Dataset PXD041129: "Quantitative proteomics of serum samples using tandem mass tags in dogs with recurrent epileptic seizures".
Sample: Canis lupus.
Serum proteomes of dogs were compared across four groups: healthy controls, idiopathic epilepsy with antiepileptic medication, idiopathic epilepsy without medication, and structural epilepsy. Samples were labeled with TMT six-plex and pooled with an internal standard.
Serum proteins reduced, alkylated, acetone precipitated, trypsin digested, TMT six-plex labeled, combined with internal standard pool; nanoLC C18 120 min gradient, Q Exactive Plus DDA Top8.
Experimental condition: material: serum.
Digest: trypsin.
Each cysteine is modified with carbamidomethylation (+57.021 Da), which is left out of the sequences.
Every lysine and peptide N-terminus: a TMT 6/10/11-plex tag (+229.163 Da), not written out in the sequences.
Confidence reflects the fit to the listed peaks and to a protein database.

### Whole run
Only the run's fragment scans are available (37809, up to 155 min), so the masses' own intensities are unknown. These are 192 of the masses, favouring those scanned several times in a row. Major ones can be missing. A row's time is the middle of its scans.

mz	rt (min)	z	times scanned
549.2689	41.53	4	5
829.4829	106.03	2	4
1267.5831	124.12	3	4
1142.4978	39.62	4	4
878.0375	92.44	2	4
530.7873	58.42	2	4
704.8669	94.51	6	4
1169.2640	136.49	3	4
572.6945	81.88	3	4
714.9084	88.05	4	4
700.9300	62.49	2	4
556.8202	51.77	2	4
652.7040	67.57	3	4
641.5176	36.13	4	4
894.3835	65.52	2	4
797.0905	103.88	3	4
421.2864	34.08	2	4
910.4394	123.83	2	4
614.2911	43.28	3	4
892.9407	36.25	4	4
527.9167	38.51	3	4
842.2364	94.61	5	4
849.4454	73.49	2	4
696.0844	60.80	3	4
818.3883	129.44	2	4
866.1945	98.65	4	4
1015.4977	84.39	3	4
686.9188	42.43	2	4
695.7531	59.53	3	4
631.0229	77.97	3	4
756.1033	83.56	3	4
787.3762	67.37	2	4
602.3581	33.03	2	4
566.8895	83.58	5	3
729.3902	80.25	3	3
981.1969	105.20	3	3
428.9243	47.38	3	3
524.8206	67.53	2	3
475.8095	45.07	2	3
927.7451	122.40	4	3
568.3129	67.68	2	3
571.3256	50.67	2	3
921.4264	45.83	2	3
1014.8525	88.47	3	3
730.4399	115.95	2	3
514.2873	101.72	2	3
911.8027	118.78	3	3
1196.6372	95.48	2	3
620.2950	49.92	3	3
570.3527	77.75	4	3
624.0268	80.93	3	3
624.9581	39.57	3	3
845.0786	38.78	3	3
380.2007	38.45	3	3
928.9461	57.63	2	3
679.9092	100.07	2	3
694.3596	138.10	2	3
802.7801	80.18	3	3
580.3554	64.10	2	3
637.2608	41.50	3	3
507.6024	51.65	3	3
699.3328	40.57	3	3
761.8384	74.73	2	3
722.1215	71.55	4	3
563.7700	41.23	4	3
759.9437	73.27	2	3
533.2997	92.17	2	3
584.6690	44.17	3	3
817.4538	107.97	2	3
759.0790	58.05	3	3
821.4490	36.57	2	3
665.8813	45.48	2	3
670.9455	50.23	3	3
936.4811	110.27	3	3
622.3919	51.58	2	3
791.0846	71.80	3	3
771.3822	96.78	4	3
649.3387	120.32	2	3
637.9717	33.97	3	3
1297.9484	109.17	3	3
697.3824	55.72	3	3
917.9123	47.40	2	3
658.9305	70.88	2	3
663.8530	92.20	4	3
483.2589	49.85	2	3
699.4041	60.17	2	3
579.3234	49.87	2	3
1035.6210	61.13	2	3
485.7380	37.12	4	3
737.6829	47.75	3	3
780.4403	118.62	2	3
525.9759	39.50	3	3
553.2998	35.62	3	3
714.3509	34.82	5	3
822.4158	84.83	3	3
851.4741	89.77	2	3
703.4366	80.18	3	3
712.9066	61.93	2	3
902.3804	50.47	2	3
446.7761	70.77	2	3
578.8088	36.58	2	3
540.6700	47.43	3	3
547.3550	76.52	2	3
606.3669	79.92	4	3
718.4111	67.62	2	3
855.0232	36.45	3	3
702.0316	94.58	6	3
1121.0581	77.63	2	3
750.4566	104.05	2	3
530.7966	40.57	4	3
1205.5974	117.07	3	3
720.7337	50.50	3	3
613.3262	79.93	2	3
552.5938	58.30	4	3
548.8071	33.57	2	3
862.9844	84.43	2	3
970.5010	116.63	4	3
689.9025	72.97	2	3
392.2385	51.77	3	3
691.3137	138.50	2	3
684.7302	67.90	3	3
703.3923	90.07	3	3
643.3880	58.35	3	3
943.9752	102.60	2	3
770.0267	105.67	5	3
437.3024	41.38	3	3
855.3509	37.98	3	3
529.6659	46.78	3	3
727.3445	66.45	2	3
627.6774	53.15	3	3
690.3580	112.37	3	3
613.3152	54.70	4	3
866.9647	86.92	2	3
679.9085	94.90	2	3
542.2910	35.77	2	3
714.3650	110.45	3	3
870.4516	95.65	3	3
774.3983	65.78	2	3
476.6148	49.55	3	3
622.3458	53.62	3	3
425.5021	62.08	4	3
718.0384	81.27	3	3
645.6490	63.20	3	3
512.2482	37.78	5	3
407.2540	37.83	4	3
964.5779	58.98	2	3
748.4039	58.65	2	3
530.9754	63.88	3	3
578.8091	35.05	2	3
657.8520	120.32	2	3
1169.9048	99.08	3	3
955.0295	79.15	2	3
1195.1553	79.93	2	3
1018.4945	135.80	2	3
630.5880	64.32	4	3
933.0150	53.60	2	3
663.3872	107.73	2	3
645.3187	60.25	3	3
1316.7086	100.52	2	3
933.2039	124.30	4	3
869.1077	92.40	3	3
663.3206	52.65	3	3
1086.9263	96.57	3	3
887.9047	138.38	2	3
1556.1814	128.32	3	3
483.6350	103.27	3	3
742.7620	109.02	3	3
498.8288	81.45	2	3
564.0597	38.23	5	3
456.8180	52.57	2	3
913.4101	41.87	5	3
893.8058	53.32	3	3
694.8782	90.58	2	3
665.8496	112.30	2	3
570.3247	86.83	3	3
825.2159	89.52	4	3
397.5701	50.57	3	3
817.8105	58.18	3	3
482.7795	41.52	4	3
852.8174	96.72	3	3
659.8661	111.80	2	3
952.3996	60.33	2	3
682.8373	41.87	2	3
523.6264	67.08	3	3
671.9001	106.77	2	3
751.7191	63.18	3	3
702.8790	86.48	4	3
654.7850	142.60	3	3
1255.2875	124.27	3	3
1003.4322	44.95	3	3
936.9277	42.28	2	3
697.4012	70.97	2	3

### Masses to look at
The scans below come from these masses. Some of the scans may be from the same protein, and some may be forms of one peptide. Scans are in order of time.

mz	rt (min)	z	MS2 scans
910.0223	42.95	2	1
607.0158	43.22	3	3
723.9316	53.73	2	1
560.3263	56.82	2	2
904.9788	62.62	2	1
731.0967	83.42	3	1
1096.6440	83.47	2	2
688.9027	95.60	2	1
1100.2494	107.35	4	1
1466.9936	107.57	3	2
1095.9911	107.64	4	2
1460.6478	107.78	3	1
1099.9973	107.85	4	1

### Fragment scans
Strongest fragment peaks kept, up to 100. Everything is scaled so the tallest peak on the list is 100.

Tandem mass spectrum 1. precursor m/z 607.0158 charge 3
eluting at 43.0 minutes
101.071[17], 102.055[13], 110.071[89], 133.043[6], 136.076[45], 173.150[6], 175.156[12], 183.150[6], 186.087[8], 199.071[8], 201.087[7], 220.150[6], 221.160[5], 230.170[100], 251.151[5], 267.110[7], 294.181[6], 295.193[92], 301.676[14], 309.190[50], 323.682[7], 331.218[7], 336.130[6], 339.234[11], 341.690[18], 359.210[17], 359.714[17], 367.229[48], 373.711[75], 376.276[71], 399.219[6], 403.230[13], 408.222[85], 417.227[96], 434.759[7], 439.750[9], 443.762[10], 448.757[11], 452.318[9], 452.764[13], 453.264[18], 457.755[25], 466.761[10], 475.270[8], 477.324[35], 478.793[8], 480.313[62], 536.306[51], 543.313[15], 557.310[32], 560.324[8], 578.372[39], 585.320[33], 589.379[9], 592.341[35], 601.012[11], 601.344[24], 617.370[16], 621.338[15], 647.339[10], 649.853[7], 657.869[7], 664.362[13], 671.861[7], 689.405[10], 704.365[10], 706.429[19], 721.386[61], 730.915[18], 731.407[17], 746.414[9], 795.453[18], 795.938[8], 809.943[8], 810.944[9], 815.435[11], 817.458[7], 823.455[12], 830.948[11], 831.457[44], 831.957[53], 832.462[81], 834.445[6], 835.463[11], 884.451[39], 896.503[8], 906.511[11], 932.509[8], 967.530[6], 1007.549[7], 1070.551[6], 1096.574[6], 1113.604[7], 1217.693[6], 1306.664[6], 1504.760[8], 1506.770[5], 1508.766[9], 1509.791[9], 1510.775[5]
Fragment ions: y1 at 376.276, y2 at 477.324, y3 at 578.372, y4 at 706.429, y5 at 835.463, y6 at 906.511, y7 at 1007.549, y9 at 1217.693, y11^2 at 730.915, b1 at 359.210, b3^2 at 301.676, b8 at 1113.604, b8^2 at 557.310, b9^2 at 621.338, b10^2 at 671.861, y4-17 at 689.405, y5-18 at 817.458, b3-17 at 585.320, b4-17^2 at 341.690, b5-17 at 795.453, b6-17 at 896.503, b6-17^2 at 448.757, b7-17 at 967.530, b8-17 at 1096.574, a1 at 331.218, p-18^3 at 601.012, p-17^3 at 601.344, imm(Q) at 101.071, imm(E) at 102.055, whole tag at 230.170
Sequence: ESRPLTAEQTTK (firm, 99%)
From: Fibronectin (FN1, Q28275)
Likely interfering peptide: HLHESVYGQCK, 3+, precursor 605.99. Ions: b2 at 480.313, y2 at 536.306, b3 at 617.370, y3 at 664.362, y4 at 721.386, b4 at 746.414, y5 at 884.451, b6 at 932.509, y7 at 1070.551

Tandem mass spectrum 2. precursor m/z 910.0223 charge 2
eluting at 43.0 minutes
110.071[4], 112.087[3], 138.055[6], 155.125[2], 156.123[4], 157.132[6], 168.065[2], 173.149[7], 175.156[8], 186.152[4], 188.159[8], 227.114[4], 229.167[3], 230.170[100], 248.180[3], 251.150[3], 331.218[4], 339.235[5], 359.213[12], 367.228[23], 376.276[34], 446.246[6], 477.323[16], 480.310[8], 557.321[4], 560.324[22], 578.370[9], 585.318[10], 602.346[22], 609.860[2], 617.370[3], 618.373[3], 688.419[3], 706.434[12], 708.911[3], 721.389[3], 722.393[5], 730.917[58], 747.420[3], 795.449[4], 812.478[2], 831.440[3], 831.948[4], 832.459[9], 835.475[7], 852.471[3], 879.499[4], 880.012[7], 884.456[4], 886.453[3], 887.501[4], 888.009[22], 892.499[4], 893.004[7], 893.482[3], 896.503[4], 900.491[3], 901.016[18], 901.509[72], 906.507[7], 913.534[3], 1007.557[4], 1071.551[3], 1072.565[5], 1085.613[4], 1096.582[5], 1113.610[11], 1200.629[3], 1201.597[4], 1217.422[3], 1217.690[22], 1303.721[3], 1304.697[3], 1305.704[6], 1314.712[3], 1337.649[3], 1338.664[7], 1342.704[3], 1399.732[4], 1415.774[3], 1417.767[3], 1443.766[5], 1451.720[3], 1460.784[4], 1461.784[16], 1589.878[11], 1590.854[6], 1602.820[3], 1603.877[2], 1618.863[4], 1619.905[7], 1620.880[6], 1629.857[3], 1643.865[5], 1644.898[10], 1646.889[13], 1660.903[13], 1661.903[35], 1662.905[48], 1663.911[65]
The same neutral mass as scan 1, in a different charge state and at about the same time. The peaks in common include that scan's y2, y3, y4, y5, y6, y7, y9 and y11^2.
Fragment ions: y1 at 376.276, y2 at 477.323, y3 at 578.370, y4 at 706.434, y5 at 835.475, y6 at 906.507, y7 at 1007.557, y9 at 1217.690, y11^2 at 730.917, b1 at 359.213, b2 at 446.246, b3 at 602.346, b5 at 812.478, b6 at 913.534, b8 at 1113.610, b10 at 1342.704, b11 at 1443.766, b11^2 at 722.393, y4-18 at 688.419, b3-17 at 585.318, b5-17 at 795.449, b6-17 at 896.503, b8-17 at 1096.582, a1 at 331.218, a8 at 1085.613, a11 at 1415.774, p-18^2 at 901.016, p-17^2 at 901.509, imm(R-17) at 112.087, whole tag at 230.170
Sequence: ESRPLTAEQTTK (firm, 99%)
From: Fibronectin (FN1, Q28275)

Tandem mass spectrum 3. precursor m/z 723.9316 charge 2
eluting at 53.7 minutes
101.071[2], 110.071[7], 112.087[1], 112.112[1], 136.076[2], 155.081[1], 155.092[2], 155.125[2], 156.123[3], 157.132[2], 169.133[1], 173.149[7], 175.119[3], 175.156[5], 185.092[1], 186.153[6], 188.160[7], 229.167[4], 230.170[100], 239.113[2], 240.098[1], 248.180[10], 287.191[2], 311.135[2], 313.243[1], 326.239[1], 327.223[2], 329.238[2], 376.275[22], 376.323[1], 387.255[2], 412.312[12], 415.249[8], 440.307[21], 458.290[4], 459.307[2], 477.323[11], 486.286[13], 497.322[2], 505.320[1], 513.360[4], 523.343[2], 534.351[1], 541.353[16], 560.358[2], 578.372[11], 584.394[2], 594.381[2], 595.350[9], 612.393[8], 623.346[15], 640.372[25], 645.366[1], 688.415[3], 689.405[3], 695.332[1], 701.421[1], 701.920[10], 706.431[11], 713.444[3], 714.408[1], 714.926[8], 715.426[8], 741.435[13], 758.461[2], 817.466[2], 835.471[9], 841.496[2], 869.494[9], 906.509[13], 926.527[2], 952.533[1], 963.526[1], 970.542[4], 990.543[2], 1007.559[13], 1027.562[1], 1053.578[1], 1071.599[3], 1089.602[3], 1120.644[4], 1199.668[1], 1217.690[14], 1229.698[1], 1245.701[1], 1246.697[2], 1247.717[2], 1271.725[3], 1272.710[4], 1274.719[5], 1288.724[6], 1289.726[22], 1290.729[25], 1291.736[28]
Relative to scan 1, the neutral mass is about 372.18 Da lighter. Shared peaks include that scan's y1, y2, y3, y4, y5, y6 and y7. Shifted by that mass: scan 1's b8 to 741.435 (b5 here).
Fragment ions: y1 at 376.275, y2 at 477.323, y3 at 578.372, y4 at 706.431, y5 at 835.471, y6 at 906.509, y7 at 1007.559, y8 at 1120.644, b1 at 327.223, b2 at 440.307, b3 at 541.353, b4 at 612.393, b5 at 741.435, b6 at 869.494, b7 at 970.542, y3-18 at 560.358, y4-18 at 688.415, y4-17 at 689.405, y5-18 at 817.466, b3-18 at 523.343, b4-18 at 594.381, b7-18 at 952.533, b8-18 at 1053.578, a2 at 412.312, a3 at 513.360, a4 at 584.394, a5 at 713.444, a6 at 841.496, p-18^2 at 714.926, p-17^2 at 715.426, imm(Q) at 101.071, whole tag at 230.170
Sequence: PLTAEQTTK (firm, 99%)
From: Fibronectin (FN1, Q28275)

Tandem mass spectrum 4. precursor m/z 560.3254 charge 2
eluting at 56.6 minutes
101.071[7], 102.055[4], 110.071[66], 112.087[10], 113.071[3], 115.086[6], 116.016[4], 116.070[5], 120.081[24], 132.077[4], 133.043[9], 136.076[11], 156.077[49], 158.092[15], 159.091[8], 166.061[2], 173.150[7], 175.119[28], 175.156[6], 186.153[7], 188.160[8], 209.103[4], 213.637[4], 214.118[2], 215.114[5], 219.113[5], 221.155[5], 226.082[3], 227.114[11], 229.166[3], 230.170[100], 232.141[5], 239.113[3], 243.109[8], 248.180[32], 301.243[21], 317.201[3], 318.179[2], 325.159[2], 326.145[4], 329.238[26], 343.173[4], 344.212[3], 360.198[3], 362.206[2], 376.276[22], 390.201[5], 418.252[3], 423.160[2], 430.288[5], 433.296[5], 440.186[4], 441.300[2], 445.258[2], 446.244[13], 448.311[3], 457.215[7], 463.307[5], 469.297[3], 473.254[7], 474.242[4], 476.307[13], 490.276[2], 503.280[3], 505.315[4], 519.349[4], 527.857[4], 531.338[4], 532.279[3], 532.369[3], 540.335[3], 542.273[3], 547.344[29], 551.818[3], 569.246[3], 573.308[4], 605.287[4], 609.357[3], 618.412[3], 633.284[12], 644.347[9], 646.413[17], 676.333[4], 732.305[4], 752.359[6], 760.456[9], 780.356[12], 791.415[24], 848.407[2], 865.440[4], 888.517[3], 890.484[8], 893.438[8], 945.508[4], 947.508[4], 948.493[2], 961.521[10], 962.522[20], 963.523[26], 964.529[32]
Fragment ions: y1 at 175.119, y2 at 232.141, y3 at 360.198, y4 at 474.242, y5 at 573.308, y6 at 644.347, y7 at 791.415, b1 at 329.238, b2 at 476.307, b3 at 547.344, b4 at 646.413, b5 at 760.456, b6 at 888.517, y1-17 at 158.092, y2-17 at 215.114, y3-17 at 343.173, y4-17 at 457.215, a1 at 301.243, a2 at 448.311, a3 at 519.349, p-17^2 at 551.818, int. FAV at 318.179, imm(Q) at 101.071, imm(R-17) at 112.087, imm(F) at 120.081, whole tag at 230.170
Sequence: VFAVNQGR (firm, 99%)
From: Fibronectin (FN1, Q28275)

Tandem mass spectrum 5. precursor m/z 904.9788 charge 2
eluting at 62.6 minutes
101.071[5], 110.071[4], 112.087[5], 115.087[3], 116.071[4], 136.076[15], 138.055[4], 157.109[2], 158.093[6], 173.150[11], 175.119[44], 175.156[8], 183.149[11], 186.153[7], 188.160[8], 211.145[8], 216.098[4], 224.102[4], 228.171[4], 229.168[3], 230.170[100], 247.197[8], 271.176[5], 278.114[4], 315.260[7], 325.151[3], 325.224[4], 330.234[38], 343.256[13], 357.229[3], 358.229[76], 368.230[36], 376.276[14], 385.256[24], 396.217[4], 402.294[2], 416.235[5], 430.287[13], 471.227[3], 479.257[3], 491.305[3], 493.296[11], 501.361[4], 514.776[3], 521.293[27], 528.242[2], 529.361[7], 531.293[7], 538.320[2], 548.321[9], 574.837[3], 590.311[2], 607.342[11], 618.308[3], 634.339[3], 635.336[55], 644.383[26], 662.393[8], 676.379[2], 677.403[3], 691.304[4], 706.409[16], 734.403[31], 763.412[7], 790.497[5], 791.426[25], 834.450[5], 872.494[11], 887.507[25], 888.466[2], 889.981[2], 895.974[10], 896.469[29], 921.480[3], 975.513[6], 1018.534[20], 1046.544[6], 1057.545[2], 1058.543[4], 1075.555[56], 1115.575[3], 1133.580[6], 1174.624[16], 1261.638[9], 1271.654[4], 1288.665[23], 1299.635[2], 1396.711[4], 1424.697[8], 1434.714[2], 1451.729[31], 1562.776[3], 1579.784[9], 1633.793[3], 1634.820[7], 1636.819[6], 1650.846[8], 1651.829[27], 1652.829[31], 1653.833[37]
Fragment ions: y1 at 175.119, y3 at 385.256, y4 at 548.321, y5 at 676.379, y6 at 763.412, y7 at 834.450, y8 at 921.480, y9 at 1018.534, y10 at 1075.555, y11 at 1174.624, y12 at 1288.665, y13 at 1451.729, b1 at 358.229, b2 at 521.293, b3 at 635.336, b4 at 734.403, b5 at 791.426, b7 at 975.513, b8 at 1046.544, b9 at 1133.580, b10 at 1261.638, b11 at 1424.697, y1-18 at 157.109, y1-17 at 158.093, y2-17 at 271.176, y3-17 at 368.230, y4-17 at 531.293, y10-18 at 1057.545, y13-17 at 1434.714, b3-17 at 618.308, b9-18 at 1115.575, a1 at 330.234, a2 at 493.296, a3 at 607.342, a4 at 706.409, a11 at 1396.711, p-18^2 at 895.974, p-17^2 at 896.469, int. PL-28 at 183.149, int. PL at 211.145, int. SQ at 216.098, int. YN at 278.114, imm(Q) at 101.071, imm(R-17) at 112.087, imm(Y) at 136.076, whole tag at 230.170
Sequence: QYNVGPSASQYPLR (firm, 99%)
From: Fibronectin (FN1, Q28275)

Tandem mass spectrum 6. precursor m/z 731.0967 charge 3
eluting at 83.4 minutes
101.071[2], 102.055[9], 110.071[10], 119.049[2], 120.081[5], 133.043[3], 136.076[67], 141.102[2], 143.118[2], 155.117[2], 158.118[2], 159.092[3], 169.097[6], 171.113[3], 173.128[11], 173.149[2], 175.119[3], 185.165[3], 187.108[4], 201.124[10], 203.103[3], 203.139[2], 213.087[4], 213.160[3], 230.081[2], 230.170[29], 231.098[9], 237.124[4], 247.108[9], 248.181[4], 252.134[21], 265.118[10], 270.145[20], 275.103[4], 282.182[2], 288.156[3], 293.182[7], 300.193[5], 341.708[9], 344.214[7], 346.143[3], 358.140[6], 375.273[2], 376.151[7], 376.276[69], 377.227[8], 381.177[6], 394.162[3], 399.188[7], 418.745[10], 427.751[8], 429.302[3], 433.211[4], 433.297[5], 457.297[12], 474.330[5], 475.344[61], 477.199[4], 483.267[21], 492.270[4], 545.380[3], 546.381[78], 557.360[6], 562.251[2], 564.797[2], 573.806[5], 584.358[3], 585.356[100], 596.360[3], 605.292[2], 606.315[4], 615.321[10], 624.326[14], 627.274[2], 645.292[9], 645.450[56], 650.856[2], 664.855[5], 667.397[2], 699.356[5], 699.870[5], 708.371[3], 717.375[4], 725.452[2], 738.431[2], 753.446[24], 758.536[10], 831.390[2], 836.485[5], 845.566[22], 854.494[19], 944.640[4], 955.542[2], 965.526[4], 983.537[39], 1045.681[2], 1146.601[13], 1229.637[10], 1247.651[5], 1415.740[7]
Fragment ions: y1 at 376.276, y2 at 475.344, y3 at 546.381, y4 at 645.450, y5 at 758.536, y6 at 845.566, y7 at 944.640, y8 at 1045.681, b1 at 344.214, b2 at 457.297, b3 at 585.356, b5 at 753.446, b6 at 854.494, b7 at 983.537, b8 at 1146.601, b9 at 1247.651, y9-17^2 at 596.360, b6-18 at 836.485, b7-18 at 965.526, b9-18 at 1229.637, b11-18 at 1415.740, a2 at 429.302, a3 at 557.360, a5 at 725.452, a7 at 955.542, int. PA-28 at 141.102, int. VA-28 at 143.118, int. PA at 169.097, int. VA at 171.113, int. TV-28 at 173.128, int. LV-28 at 185.165, int. VS at 187.108, int. TV at 201.124, int. TE-28 at 203.103, int. TE-18 at 213.087, int. LV at 213.160, int. TE at 231.098, int. YT-28 at 237.124, int. YT-18 at 247.108, int. PAT-18 at 252.134, int. YT at 265.118, int. PAT at 270.145, int. VSL-18 at 282.182, int. TVS at 288.156, int. VSL at 300.193, int. TEY-18 at 376.151, int. TEY at 394.162, int. PATE at 399.188, int. PATEY at 562.251, imm(Q) at 101.071, imm(E) at 102.055, imm(Y) at 136.076, whole tag at 230.170
Sequence: NLQPATEYTVSLVAVK (firm, 99%)
From: Fibronectin (FN1, Q28275)

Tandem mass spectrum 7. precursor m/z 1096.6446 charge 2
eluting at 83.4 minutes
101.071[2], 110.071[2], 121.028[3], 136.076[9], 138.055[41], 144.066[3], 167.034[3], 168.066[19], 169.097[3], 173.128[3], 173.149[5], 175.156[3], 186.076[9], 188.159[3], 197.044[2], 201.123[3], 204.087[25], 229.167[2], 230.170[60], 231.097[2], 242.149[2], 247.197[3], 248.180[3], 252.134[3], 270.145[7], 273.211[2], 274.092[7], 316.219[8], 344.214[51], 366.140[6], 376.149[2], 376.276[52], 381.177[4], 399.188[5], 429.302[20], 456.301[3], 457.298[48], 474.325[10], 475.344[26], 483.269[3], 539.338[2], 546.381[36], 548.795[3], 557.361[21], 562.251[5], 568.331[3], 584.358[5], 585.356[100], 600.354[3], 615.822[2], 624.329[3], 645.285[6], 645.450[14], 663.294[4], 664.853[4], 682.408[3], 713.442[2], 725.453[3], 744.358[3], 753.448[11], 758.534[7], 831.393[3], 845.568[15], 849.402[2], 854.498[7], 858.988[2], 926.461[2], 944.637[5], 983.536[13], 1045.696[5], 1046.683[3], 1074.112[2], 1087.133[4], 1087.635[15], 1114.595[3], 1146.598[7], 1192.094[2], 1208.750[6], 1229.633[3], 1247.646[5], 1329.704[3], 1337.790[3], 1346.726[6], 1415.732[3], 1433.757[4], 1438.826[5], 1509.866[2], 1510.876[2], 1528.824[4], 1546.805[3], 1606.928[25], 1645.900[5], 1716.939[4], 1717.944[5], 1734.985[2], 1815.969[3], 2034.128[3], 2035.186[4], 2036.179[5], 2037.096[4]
Fragment ions: y1 at 376.276, y2 at 475.344, y3 at 546.381, y4 at 645.450, y5 at 758.534, y6 at 845.568, y7 at 944.637, y9 at 1208.750, y10 at 1337.790, y11 at 1438.826, y12 at 1509.866, y13 at 1606.928, y14 at 1734.985, b1 at 344.214, b2 at 457.298, b3 at 585.356, b4 at 682.408, b5 at 753.448, b6 at 854.498, b7 at 983.536, b8 at 1146.598, b9 at 1247.646, b10 at 1346.726, b11 at 1433.757, b13 at 1645.900, b14 at 1716.939, y14-17 at 1717.944, y14-18^2 at 858.988, b3-17 at 568.331, b9-18 at 1229.633, b11-18 at 1415.732, b12-18 at 1528.824, a1 at 316.219, a2 at 429.302, a3 at 557.361, a5 at 725.453, p-18^2 at 1087.133, p-17^2 at 1087.635, int. PA at 169.097, int. TV-28 at 173.128, int. TV at 201.123, int. TE at 231.097, int. LQ at 242.149, int. PAT-18 at 252.134, int. PAT at 270.145, int. PATE at 399.188, int. PATEY at 562.251, imm(Q) at 101.071, imm(Y) at 136.076, whole tag at 230.170, y12 iso1 at 1510.876
Sequence: NLQPATEYTVSLVAVK selected as M+1 (firm, 99%)
From: Fibronectin (FN1, Q28275)

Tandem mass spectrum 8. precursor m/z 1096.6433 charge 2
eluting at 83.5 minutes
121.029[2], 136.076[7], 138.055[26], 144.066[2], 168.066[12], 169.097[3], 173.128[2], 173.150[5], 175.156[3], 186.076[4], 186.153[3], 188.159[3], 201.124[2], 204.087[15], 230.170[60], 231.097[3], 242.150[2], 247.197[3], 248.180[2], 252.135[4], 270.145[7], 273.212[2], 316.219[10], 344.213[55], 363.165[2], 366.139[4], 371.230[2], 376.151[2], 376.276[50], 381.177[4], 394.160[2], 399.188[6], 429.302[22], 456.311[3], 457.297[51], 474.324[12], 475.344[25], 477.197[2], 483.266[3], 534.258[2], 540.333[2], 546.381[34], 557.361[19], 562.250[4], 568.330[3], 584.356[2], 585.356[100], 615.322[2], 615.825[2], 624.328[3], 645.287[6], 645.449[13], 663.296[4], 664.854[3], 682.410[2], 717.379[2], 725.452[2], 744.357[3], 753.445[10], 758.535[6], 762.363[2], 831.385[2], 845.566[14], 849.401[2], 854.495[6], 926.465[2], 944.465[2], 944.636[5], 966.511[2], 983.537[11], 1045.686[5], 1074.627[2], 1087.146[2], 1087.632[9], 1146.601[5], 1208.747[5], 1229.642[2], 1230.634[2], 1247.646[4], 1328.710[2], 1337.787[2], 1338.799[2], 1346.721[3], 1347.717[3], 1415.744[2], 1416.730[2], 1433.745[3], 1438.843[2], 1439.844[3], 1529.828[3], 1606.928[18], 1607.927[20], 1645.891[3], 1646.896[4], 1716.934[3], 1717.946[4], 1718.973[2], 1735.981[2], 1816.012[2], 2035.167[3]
Fragment ions: y1 at 376.276, y2 at 475.344, y3 at 546.381, y4 at 645.449, y5 at 758.535, y6 at 845.566, y7 at 944.636, y8 at 1045.686, y9 at 1208.747, y10 at 1337.787, y11 at 1438.843, y13 at 1606.928, b1 at 344.213, b2 at 457.297, b3 at 585.356, b4 at 682.410, b5 at 753.445, b6 at 854.495, b7 at 983.537, b8 at 1146.601, b9 at 1247.646, b10 at 1346.721, b11 at 1433.745, b13 at 1645.891, b14 at 1716.934, b15 at 1816.012, y14-17 at 1717.946, b3-17 at 568.330, b7-17 at 966.511, b9-18 at 1229.642, b10-18 at 1328.710, b11-18 at 1415.744, b11-17 at 1416.730, a1 at 316.219, a2 at 429.302, a3 at 557.361, a5 at 725.452, p-18^2 at 1087.146, p-17^2 at 1087.632, int. PA at 169.097, int. TV-28 at 173.128, int. TV at 201.124, int. TE at 231.097, int. LQ at 242.150, int. PAT-18 at 252.135, int. PAT at 270.145, int. SLVA at 371.230, int. TEY-18 at 376.151, int. TEY at 394.160, int. PATE at 399.188, int. PATEY at 562.250, int. PATEYT at 663.296, imm(Y) at 136.076, whole tag at 230.170, y10 iso1 at 1338.799, b10 iso1 at 1347.717, y11 iso1 at 1439.844, y13 iso1 at 1607.927, b13 iso1 at 1646.896
Sequence: NLQPATEYTVSLVAVK selected as M+1 (firm, 99%)
From: Fibronectin (FN1, Q28275)

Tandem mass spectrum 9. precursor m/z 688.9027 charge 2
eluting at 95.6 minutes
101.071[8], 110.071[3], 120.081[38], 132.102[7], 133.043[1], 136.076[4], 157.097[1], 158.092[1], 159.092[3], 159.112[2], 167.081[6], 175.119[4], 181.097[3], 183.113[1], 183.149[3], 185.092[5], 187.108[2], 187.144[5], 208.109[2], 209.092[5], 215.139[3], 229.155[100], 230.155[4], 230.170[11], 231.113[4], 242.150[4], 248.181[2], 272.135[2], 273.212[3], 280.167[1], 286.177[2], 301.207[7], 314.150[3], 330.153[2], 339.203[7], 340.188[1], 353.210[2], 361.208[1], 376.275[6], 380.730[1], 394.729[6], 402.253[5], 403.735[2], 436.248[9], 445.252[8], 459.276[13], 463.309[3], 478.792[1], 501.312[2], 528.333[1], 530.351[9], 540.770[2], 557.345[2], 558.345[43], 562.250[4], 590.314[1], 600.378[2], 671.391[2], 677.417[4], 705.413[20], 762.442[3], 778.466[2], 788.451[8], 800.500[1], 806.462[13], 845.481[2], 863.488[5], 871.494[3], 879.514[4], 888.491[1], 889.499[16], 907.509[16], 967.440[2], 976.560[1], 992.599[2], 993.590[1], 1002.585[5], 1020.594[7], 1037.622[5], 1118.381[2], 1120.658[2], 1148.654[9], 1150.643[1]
Fragment ions: y1 at 132.102, y2 at 229.155, b1 at 301.207, b2 at 402.253, b3 at 459.276, b4 at 558.345, b5 at 705.413, b6 at 806.462, b7 at 907.509, b8 at 1020.594, b9 at 1148.654, y3-18 at 339.203, y3-17 at 340.188, b6-18 at 788.451, b7-18 at 889.499, b8-18 at 1002.585, a1 at 273.212, a4 at 530.351, a5 at 677.417, a6 at 778.466, a7 at 879.514, a8 at 992.599, a9 at 1120.658, int. GV at 157.097, int. TL-28 at 187.144, int. TL at 215.139, int. LQ at 242.150, imm(Q) at 101.071, imm(F) at 120.081, whole tag at 230.170
Sequence: ATGVFTTLQPL (firm, 99%)
From: Fibronectin (FN1, Q28275)

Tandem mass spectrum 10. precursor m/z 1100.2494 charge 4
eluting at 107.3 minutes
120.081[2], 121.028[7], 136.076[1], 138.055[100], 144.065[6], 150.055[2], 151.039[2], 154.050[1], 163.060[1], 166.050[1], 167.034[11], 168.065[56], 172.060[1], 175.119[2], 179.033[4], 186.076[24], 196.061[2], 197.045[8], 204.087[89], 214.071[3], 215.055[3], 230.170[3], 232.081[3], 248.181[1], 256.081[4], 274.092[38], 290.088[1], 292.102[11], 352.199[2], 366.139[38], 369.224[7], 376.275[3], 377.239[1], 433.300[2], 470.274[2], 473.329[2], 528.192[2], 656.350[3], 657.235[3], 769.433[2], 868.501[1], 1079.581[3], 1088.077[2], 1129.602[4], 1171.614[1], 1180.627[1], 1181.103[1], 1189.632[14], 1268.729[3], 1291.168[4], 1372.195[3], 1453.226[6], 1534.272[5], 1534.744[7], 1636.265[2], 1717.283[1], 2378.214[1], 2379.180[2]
Fragment ions: y1 at 175.119, y3 at 369.224, y4 at 470.274, y5 at 656.350, y6 at 769.433, y7 at 868.501, y11 at 1268.729, b1 at 377.239, y3-17 at 352.199, ox HexNAc fragment at 138.055, ox HexNAc fragment at 144.065, ox HexNAc-2H2O at 168.065, ox HexNAc-H2O at 186.076, ox HexNAc at 204.087, ox HexHexNAc at 366.139, ox Hex2HexNAc at 528.192, Y0^2 at 1088.077, Y1^2 at 1189.632, Y2^2 at 1291.168, Y3^2 at 1372.195, Y4^2 at 1453.226, Y1 at 2378.214, imm(F) at 120.081, whole tag at 230.170
Sequence: FANETDSTVLVIWTPPR plus an N-glycan near 2223 Da; its composition is open (good, 90%)
From: Fibronectin (FN1, Q28275)

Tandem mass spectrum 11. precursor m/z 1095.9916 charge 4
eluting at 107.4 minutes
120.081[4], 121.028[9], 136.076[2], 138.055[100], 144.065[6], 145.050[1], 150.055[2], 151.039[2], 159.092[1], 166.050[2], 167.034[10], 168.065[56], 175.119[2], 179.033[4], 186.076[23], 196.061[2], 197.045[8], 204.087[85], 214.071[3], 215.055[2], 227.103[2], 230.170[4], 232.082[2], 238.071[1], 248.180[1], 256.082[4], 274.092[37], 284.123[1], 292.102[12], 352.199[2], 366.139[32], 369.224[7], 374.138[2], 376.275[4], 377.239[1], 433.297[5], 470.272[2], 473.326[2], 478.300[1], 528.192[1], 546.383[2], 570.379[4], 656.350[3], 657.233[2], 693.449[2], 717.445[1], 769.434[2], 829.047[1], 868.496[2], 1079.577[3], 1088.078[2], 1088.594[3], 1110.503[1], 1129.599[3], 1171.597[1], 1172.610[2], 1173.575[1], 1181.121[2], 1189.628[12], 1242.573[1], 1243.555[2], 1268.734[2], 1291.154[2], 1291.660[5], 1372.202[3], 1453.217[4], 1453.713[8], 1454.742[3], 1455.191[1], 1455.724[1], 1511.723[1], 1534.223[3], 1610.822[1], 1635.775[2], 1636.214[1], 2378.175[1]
Fragment ions: y1 at 175.119, y3 at 369.224, y4 at 470.272, y5 at 656.350, y6 at 769.434, y7 at 868.496, y11 at 1268.734, b1 at 377.239, y3-17 at 352.199, ox HexNAc fragment at 138.055, ox HexNAc fragment at 144.065, ox HexNAc-2H2O at 168.065, ox HexNAc-H2O at 186.076, ox HexNAc at 204.087, ox NeuAc-H2O at 274.092, ox NeuAc at 292.102, ox HexHexNAc at 366.139, ox Hex2HexNAc at 528.192, ox HexHexNAcNeuAc at 657.233, Y0^2 at 1088.078, Y1^2 at 1189.628, Y2^2 at 1291.154, Y4^2 at 1453.217, imm(F) at 120.081, imm(W) at 159.092, whole tag at 230.170, Y2^2 iso1 at 1291.660, Y4^2 iso1 at 1453.713
Sequence: FAN[+2204.7724]ETDSTVLVIWTPPR selected as M+1 (good, 90%)
From: Fibronectin (FN1, Q28275)

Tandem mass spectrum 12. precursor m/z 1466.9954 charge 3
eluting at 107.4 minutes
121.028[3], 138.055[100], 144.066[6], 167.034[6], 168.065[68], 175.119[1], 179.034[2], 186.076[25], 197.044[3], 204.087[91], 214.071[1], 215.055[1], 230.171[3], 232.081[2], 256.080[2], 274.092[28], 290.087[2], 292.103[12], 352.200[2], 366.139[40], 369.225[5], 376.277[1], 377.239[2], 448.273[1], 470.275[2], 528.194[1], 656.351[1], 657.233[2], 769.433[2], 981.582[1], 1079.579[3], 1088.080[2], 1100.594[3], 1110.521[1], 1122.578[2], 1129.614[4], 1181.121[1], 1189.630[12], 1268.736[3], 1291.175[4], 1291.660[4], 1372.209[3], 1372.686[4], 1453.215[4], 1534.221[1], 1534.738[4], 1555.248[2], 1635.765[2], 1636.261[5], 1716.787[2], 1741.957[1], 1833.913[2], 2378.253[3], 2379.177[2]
Fragment ions: y1 at 175.119, y3 at 369.225, y4 at 470.275, y5 at 656.351, y6 at 769.433, y8 at 981.582, y11 at 1268.736, b1 at 377.239, b2 at 448.273, y3-17 at 352.200, ox HexNAc fragment at 138.055, ox HexNAc fragment at 144.066, ox HexNAc-2H2O at 168.065, ox HexNAc-H2O at 186.076, ox HexNAc at 204.087, ox HexHexNAc at 366.139, ox Hex2HexNAc at 528.194, Y0^2 at 1088.080, Y1^2 at 1189.630, Y2^2 at 1291.175, Y4^2 at 1453.215, Y1 at 2378.253, whole tag at 230.171
Sequence: FANETDSTVLVIWTPPR, glycosylated (about 2223 Da of glycan, composition uncertain), taking the precursor as the M+1 isotope peak (good, 90%)
From: Fibronectin (FN1, Q28275)

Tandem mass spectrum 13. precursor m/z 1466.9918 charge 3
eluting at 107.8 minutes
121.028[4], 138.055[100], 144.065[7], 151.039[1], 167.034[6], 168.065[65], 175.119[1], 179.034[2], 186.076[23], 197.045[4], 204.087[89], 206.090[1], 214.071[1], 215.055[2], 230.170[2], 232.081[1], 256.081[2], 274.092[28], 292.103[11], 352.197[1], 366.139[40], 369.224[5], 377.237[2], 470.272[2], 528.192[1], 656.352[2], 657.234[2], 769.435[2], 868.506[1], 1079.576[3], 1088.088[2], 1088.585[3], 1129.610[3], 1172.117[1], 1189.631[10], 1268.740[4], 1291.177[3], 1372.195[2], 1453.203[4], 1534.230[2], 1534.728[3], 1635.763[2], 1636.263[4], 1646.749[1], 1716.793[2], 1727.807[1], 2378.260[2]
Fragment ions: y1 at 175.119, y3 at 369.224, y4 at 470.272, y5 at 656.352, y6 at 769.435, y7 at 868.506, y11 at 1268.740, b1 at 377.237, y3-17 at 352.197, ox HexNAc fragment at 138.055, ox HexNAc fragment at 144.065, ox HexNAc-2H2O at 168.065, ox HexNAc-H2O at 186.076, ox HexNAc at 204.087, ox HexHexNAc at 366.139, ox Hex2HexNAc at 528.192, Y0^2 at 1088.088, Y1^2 at 1189.631, Y2^2 at 1291.177, Y3^2 at 1372.195, Y1 at 2378.260, whole tag at 230.170, Y0^2 iso1 at 1088.585
Sequence: FANETDSTVLVIWTPPR with an N-glycan of about 2223 Da, composition not settled, taking the precursor as the M+1 isotope peak (good, 90%)
From: Fibronectin (FN1, Q28275)

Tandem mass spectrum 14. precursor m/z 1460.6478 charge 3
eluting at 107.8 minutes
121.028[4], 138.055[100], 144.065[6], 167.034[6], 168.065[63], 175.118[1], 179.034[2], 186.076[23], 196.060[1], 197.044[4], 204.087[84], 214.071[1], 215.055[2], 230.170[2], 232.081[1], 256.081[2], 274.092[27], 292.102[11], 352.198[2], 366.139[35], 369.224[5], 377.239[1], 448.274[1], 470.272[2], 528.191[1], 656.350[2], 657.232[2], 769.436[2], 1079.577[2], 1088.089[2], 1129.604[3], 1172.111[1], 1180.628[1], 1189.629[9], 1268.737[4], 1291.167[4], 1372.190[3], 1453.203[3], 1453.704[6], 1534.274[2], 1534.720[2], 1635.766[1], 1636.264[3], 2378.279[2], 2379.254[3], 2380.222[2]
Fragment ions: y1 at 175.118, y3 at 369.224, y4 at 470.272, y5 at 656.350, y6 at 769.436, y11 at 1268.737, b1 at 377.239, b2 at 448.274, y3-17 at 352.198, ox HexNAc fragment at 138.055, ox HexNAc fragment at 144.065, ox HexNAc-2H2O at 168.065, ox HexNAc-H2O at 186.076, ox HexNAc at 204.087, ox NeuAc-H2O at 274.092, ox NeuAc at 292.102, ox HexHexNAc at 366.139, ox Hex2HexNAc at 528.191, ox HexHexNAcNeuAc at 657.232, Y0^2 at 1088.089, Y1^2 at 1189.629, Y2^2 at 1291.167, Y3^2 at 1372.190, Y4^2 at 1453.203, whole tag at 230.170, Y4^2 iso1 at 1453.704
Sequence: FAN[+2204.7724]ETDSTVLVIWTPPR (good, 90%)
From: Fibronectin (FN1, Q28275)

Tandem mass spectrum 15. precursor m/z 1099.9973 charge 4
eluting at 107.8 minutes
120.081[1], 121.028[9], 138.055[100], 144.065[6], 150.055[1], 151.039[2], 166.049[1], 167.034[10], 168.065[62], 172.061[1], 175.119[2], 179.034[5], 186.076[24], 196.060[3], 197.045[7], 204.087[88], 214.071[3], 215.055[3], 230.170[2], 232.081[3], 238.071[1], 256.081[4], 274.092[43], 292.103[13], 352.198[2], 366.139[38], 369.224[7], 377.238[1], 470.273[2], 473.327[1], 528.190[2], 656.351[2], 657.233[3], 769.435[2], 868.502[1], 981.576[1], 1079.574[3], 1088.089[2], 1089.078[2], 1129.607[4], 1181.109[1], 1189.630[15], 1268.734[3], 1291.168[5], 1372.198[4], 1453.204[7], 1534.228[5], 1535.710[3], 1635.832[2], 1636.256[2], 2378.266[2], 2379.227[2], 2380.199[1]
Fragment ions: y1 at 175.119, y3 at 369.224, y4 at 470.273, y5 at 656.351, y6 at 769.435, y7 at 868.502, y11 at 1268.734, b1 at 377.238, y3-17 at 352.198, ox HexNAc fragment at 138.055, ox HexNAc fragment at 144.065, ox HexNAc-2H2O at 168.065, ox HexNAc-H2O at 186.076, ox HexNAc at 204.087, ox NeuAc-H2O at 274.092, ox NeuAc at 292.103, ox HexHexNAc at 366.139, ox Hex2HexNAc at 528.190, ox HexHexNAcNeuAc at 657.233, Y0^2 at 1088.089, Y1^2 at 1189.630, Y2^2 at 1291.168, Y3^2 at 1372.198, Y4^2 at 1453.204, Y5^2 at 1534.228, imm(F) at 120.081, whole tag at 230.170
Sequence: FANETDSTVLVIWTPPR with an N-glycan of about 2222 Da, composition not settled (good, 90%)
From: Fibronectin (FN1, Q28275)

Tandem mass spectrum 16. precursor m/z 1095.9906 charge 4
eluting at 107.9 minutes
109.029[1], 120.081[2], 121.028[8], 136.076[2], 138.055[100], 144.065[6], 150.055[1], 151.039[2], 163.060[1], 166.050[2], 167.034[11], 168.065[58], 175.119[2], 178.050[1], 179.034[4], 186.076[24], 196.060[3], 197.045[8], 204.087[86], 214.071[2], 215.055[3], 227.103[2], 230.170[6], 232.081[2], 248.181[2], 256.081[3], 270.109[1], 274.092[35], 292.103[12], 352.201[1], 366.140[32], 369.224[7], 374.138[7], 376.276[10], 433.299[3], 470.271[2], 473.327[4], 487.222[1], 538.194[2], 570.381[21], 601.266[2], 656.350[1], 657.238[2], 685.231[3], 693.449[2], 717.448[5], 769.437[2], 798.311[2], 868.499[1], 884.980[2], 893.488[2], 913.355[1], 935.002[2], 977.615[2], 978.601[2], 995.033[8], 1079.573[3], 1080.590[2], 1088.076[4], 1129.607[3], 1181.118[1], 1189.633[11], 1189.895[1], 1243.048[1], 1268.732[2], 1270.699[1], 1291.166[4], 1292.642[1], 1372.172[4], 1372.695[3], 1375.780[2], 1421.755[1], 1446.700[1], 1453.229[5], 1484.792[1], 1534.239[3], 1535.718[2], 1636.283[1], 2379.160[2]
Fragment ions: y1 at 175.119, y3 at 369.224, y4 at 470.271, y5 at 656.350, y6 at 769.437, y7 at 868.499, y11 at 1268.732, y3-17 at 352.201, ox HexNAc fragment at 138.055, ox HexNAc fragment at 144.065, ox HexNAc-2H2O at 168.065, ox HexNAc-H2O at 186.076, ox HexNAc at 204.087, ox NeuAc-H2O at 274.092, ox NeuAc at 292.103, ox HexHexNAc at 366.140, ox HexHexNAcNeuAc at 657.238, Y0^2 at 1088.076, Y1^2 at 1189.633, Y2^2 at 1291.166, Y4^2 at 1453.229, Y5^2 at 1534.239, imm(F) at 120.081, whole tag at 230.170
Sequence: FAN[+2204.7724]ETDSTVLVIWTPPR selected as M+1 (good, 90%)
From: Fibronectin (FN1, Q28275)

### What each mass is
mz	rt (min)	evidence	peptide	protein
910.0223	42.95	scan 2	ESRPLTAEQTTK	FN1
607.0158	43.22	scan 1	ESRPLTAEQTTK	FN1
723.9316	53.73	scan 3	PLTAEQTTK	FN1
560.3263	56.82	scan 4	VFAVNQGR	FN1
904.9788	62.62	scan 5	QYNVGPSASQYPLR	FN1
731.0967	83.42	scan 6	NLQPATEYTVSLVAVK	FN1
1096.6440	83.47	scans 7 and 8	NLQPATEYTVSLVAVK selected as M+1	FN1
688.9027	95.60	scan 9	ATGVFTTLQPL	FN1
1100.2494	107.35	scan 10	FANETDSTVLVIWTPPR, glycosylated (about 2223 Da of glycan, composition uncertain)	FN1
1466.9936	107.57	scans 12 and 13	FANETDSTVLVIWTPPR carrying about 2223 Da of N-glycan of unsettled composition, taking the precursor as the M+1 isotope peak	FN1
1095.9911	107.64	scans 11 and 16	FAN[+2204.7724]ETDSTVLVIWTPPR selected as M+1	FN1
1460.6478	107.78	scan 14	FAN[+2204.7724]ETDSTVLVIWTPPR	FN1
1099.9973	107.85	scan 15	FANETDSTVLVIWTPPR carrying about 2222 Da of N-glycan of unsettled composition	FN1

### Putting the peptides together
- Scans 1, 2, 3, 4, 5, 6, 7, 8, 9, 10, 11, 12, 13, 14, 15 and 16: 7 peptides of Fibronectin (FN1, Q28275). These scans cover residues 941-960, 969-985, 1005-1034 and 1042-1052 of its 2208 residues.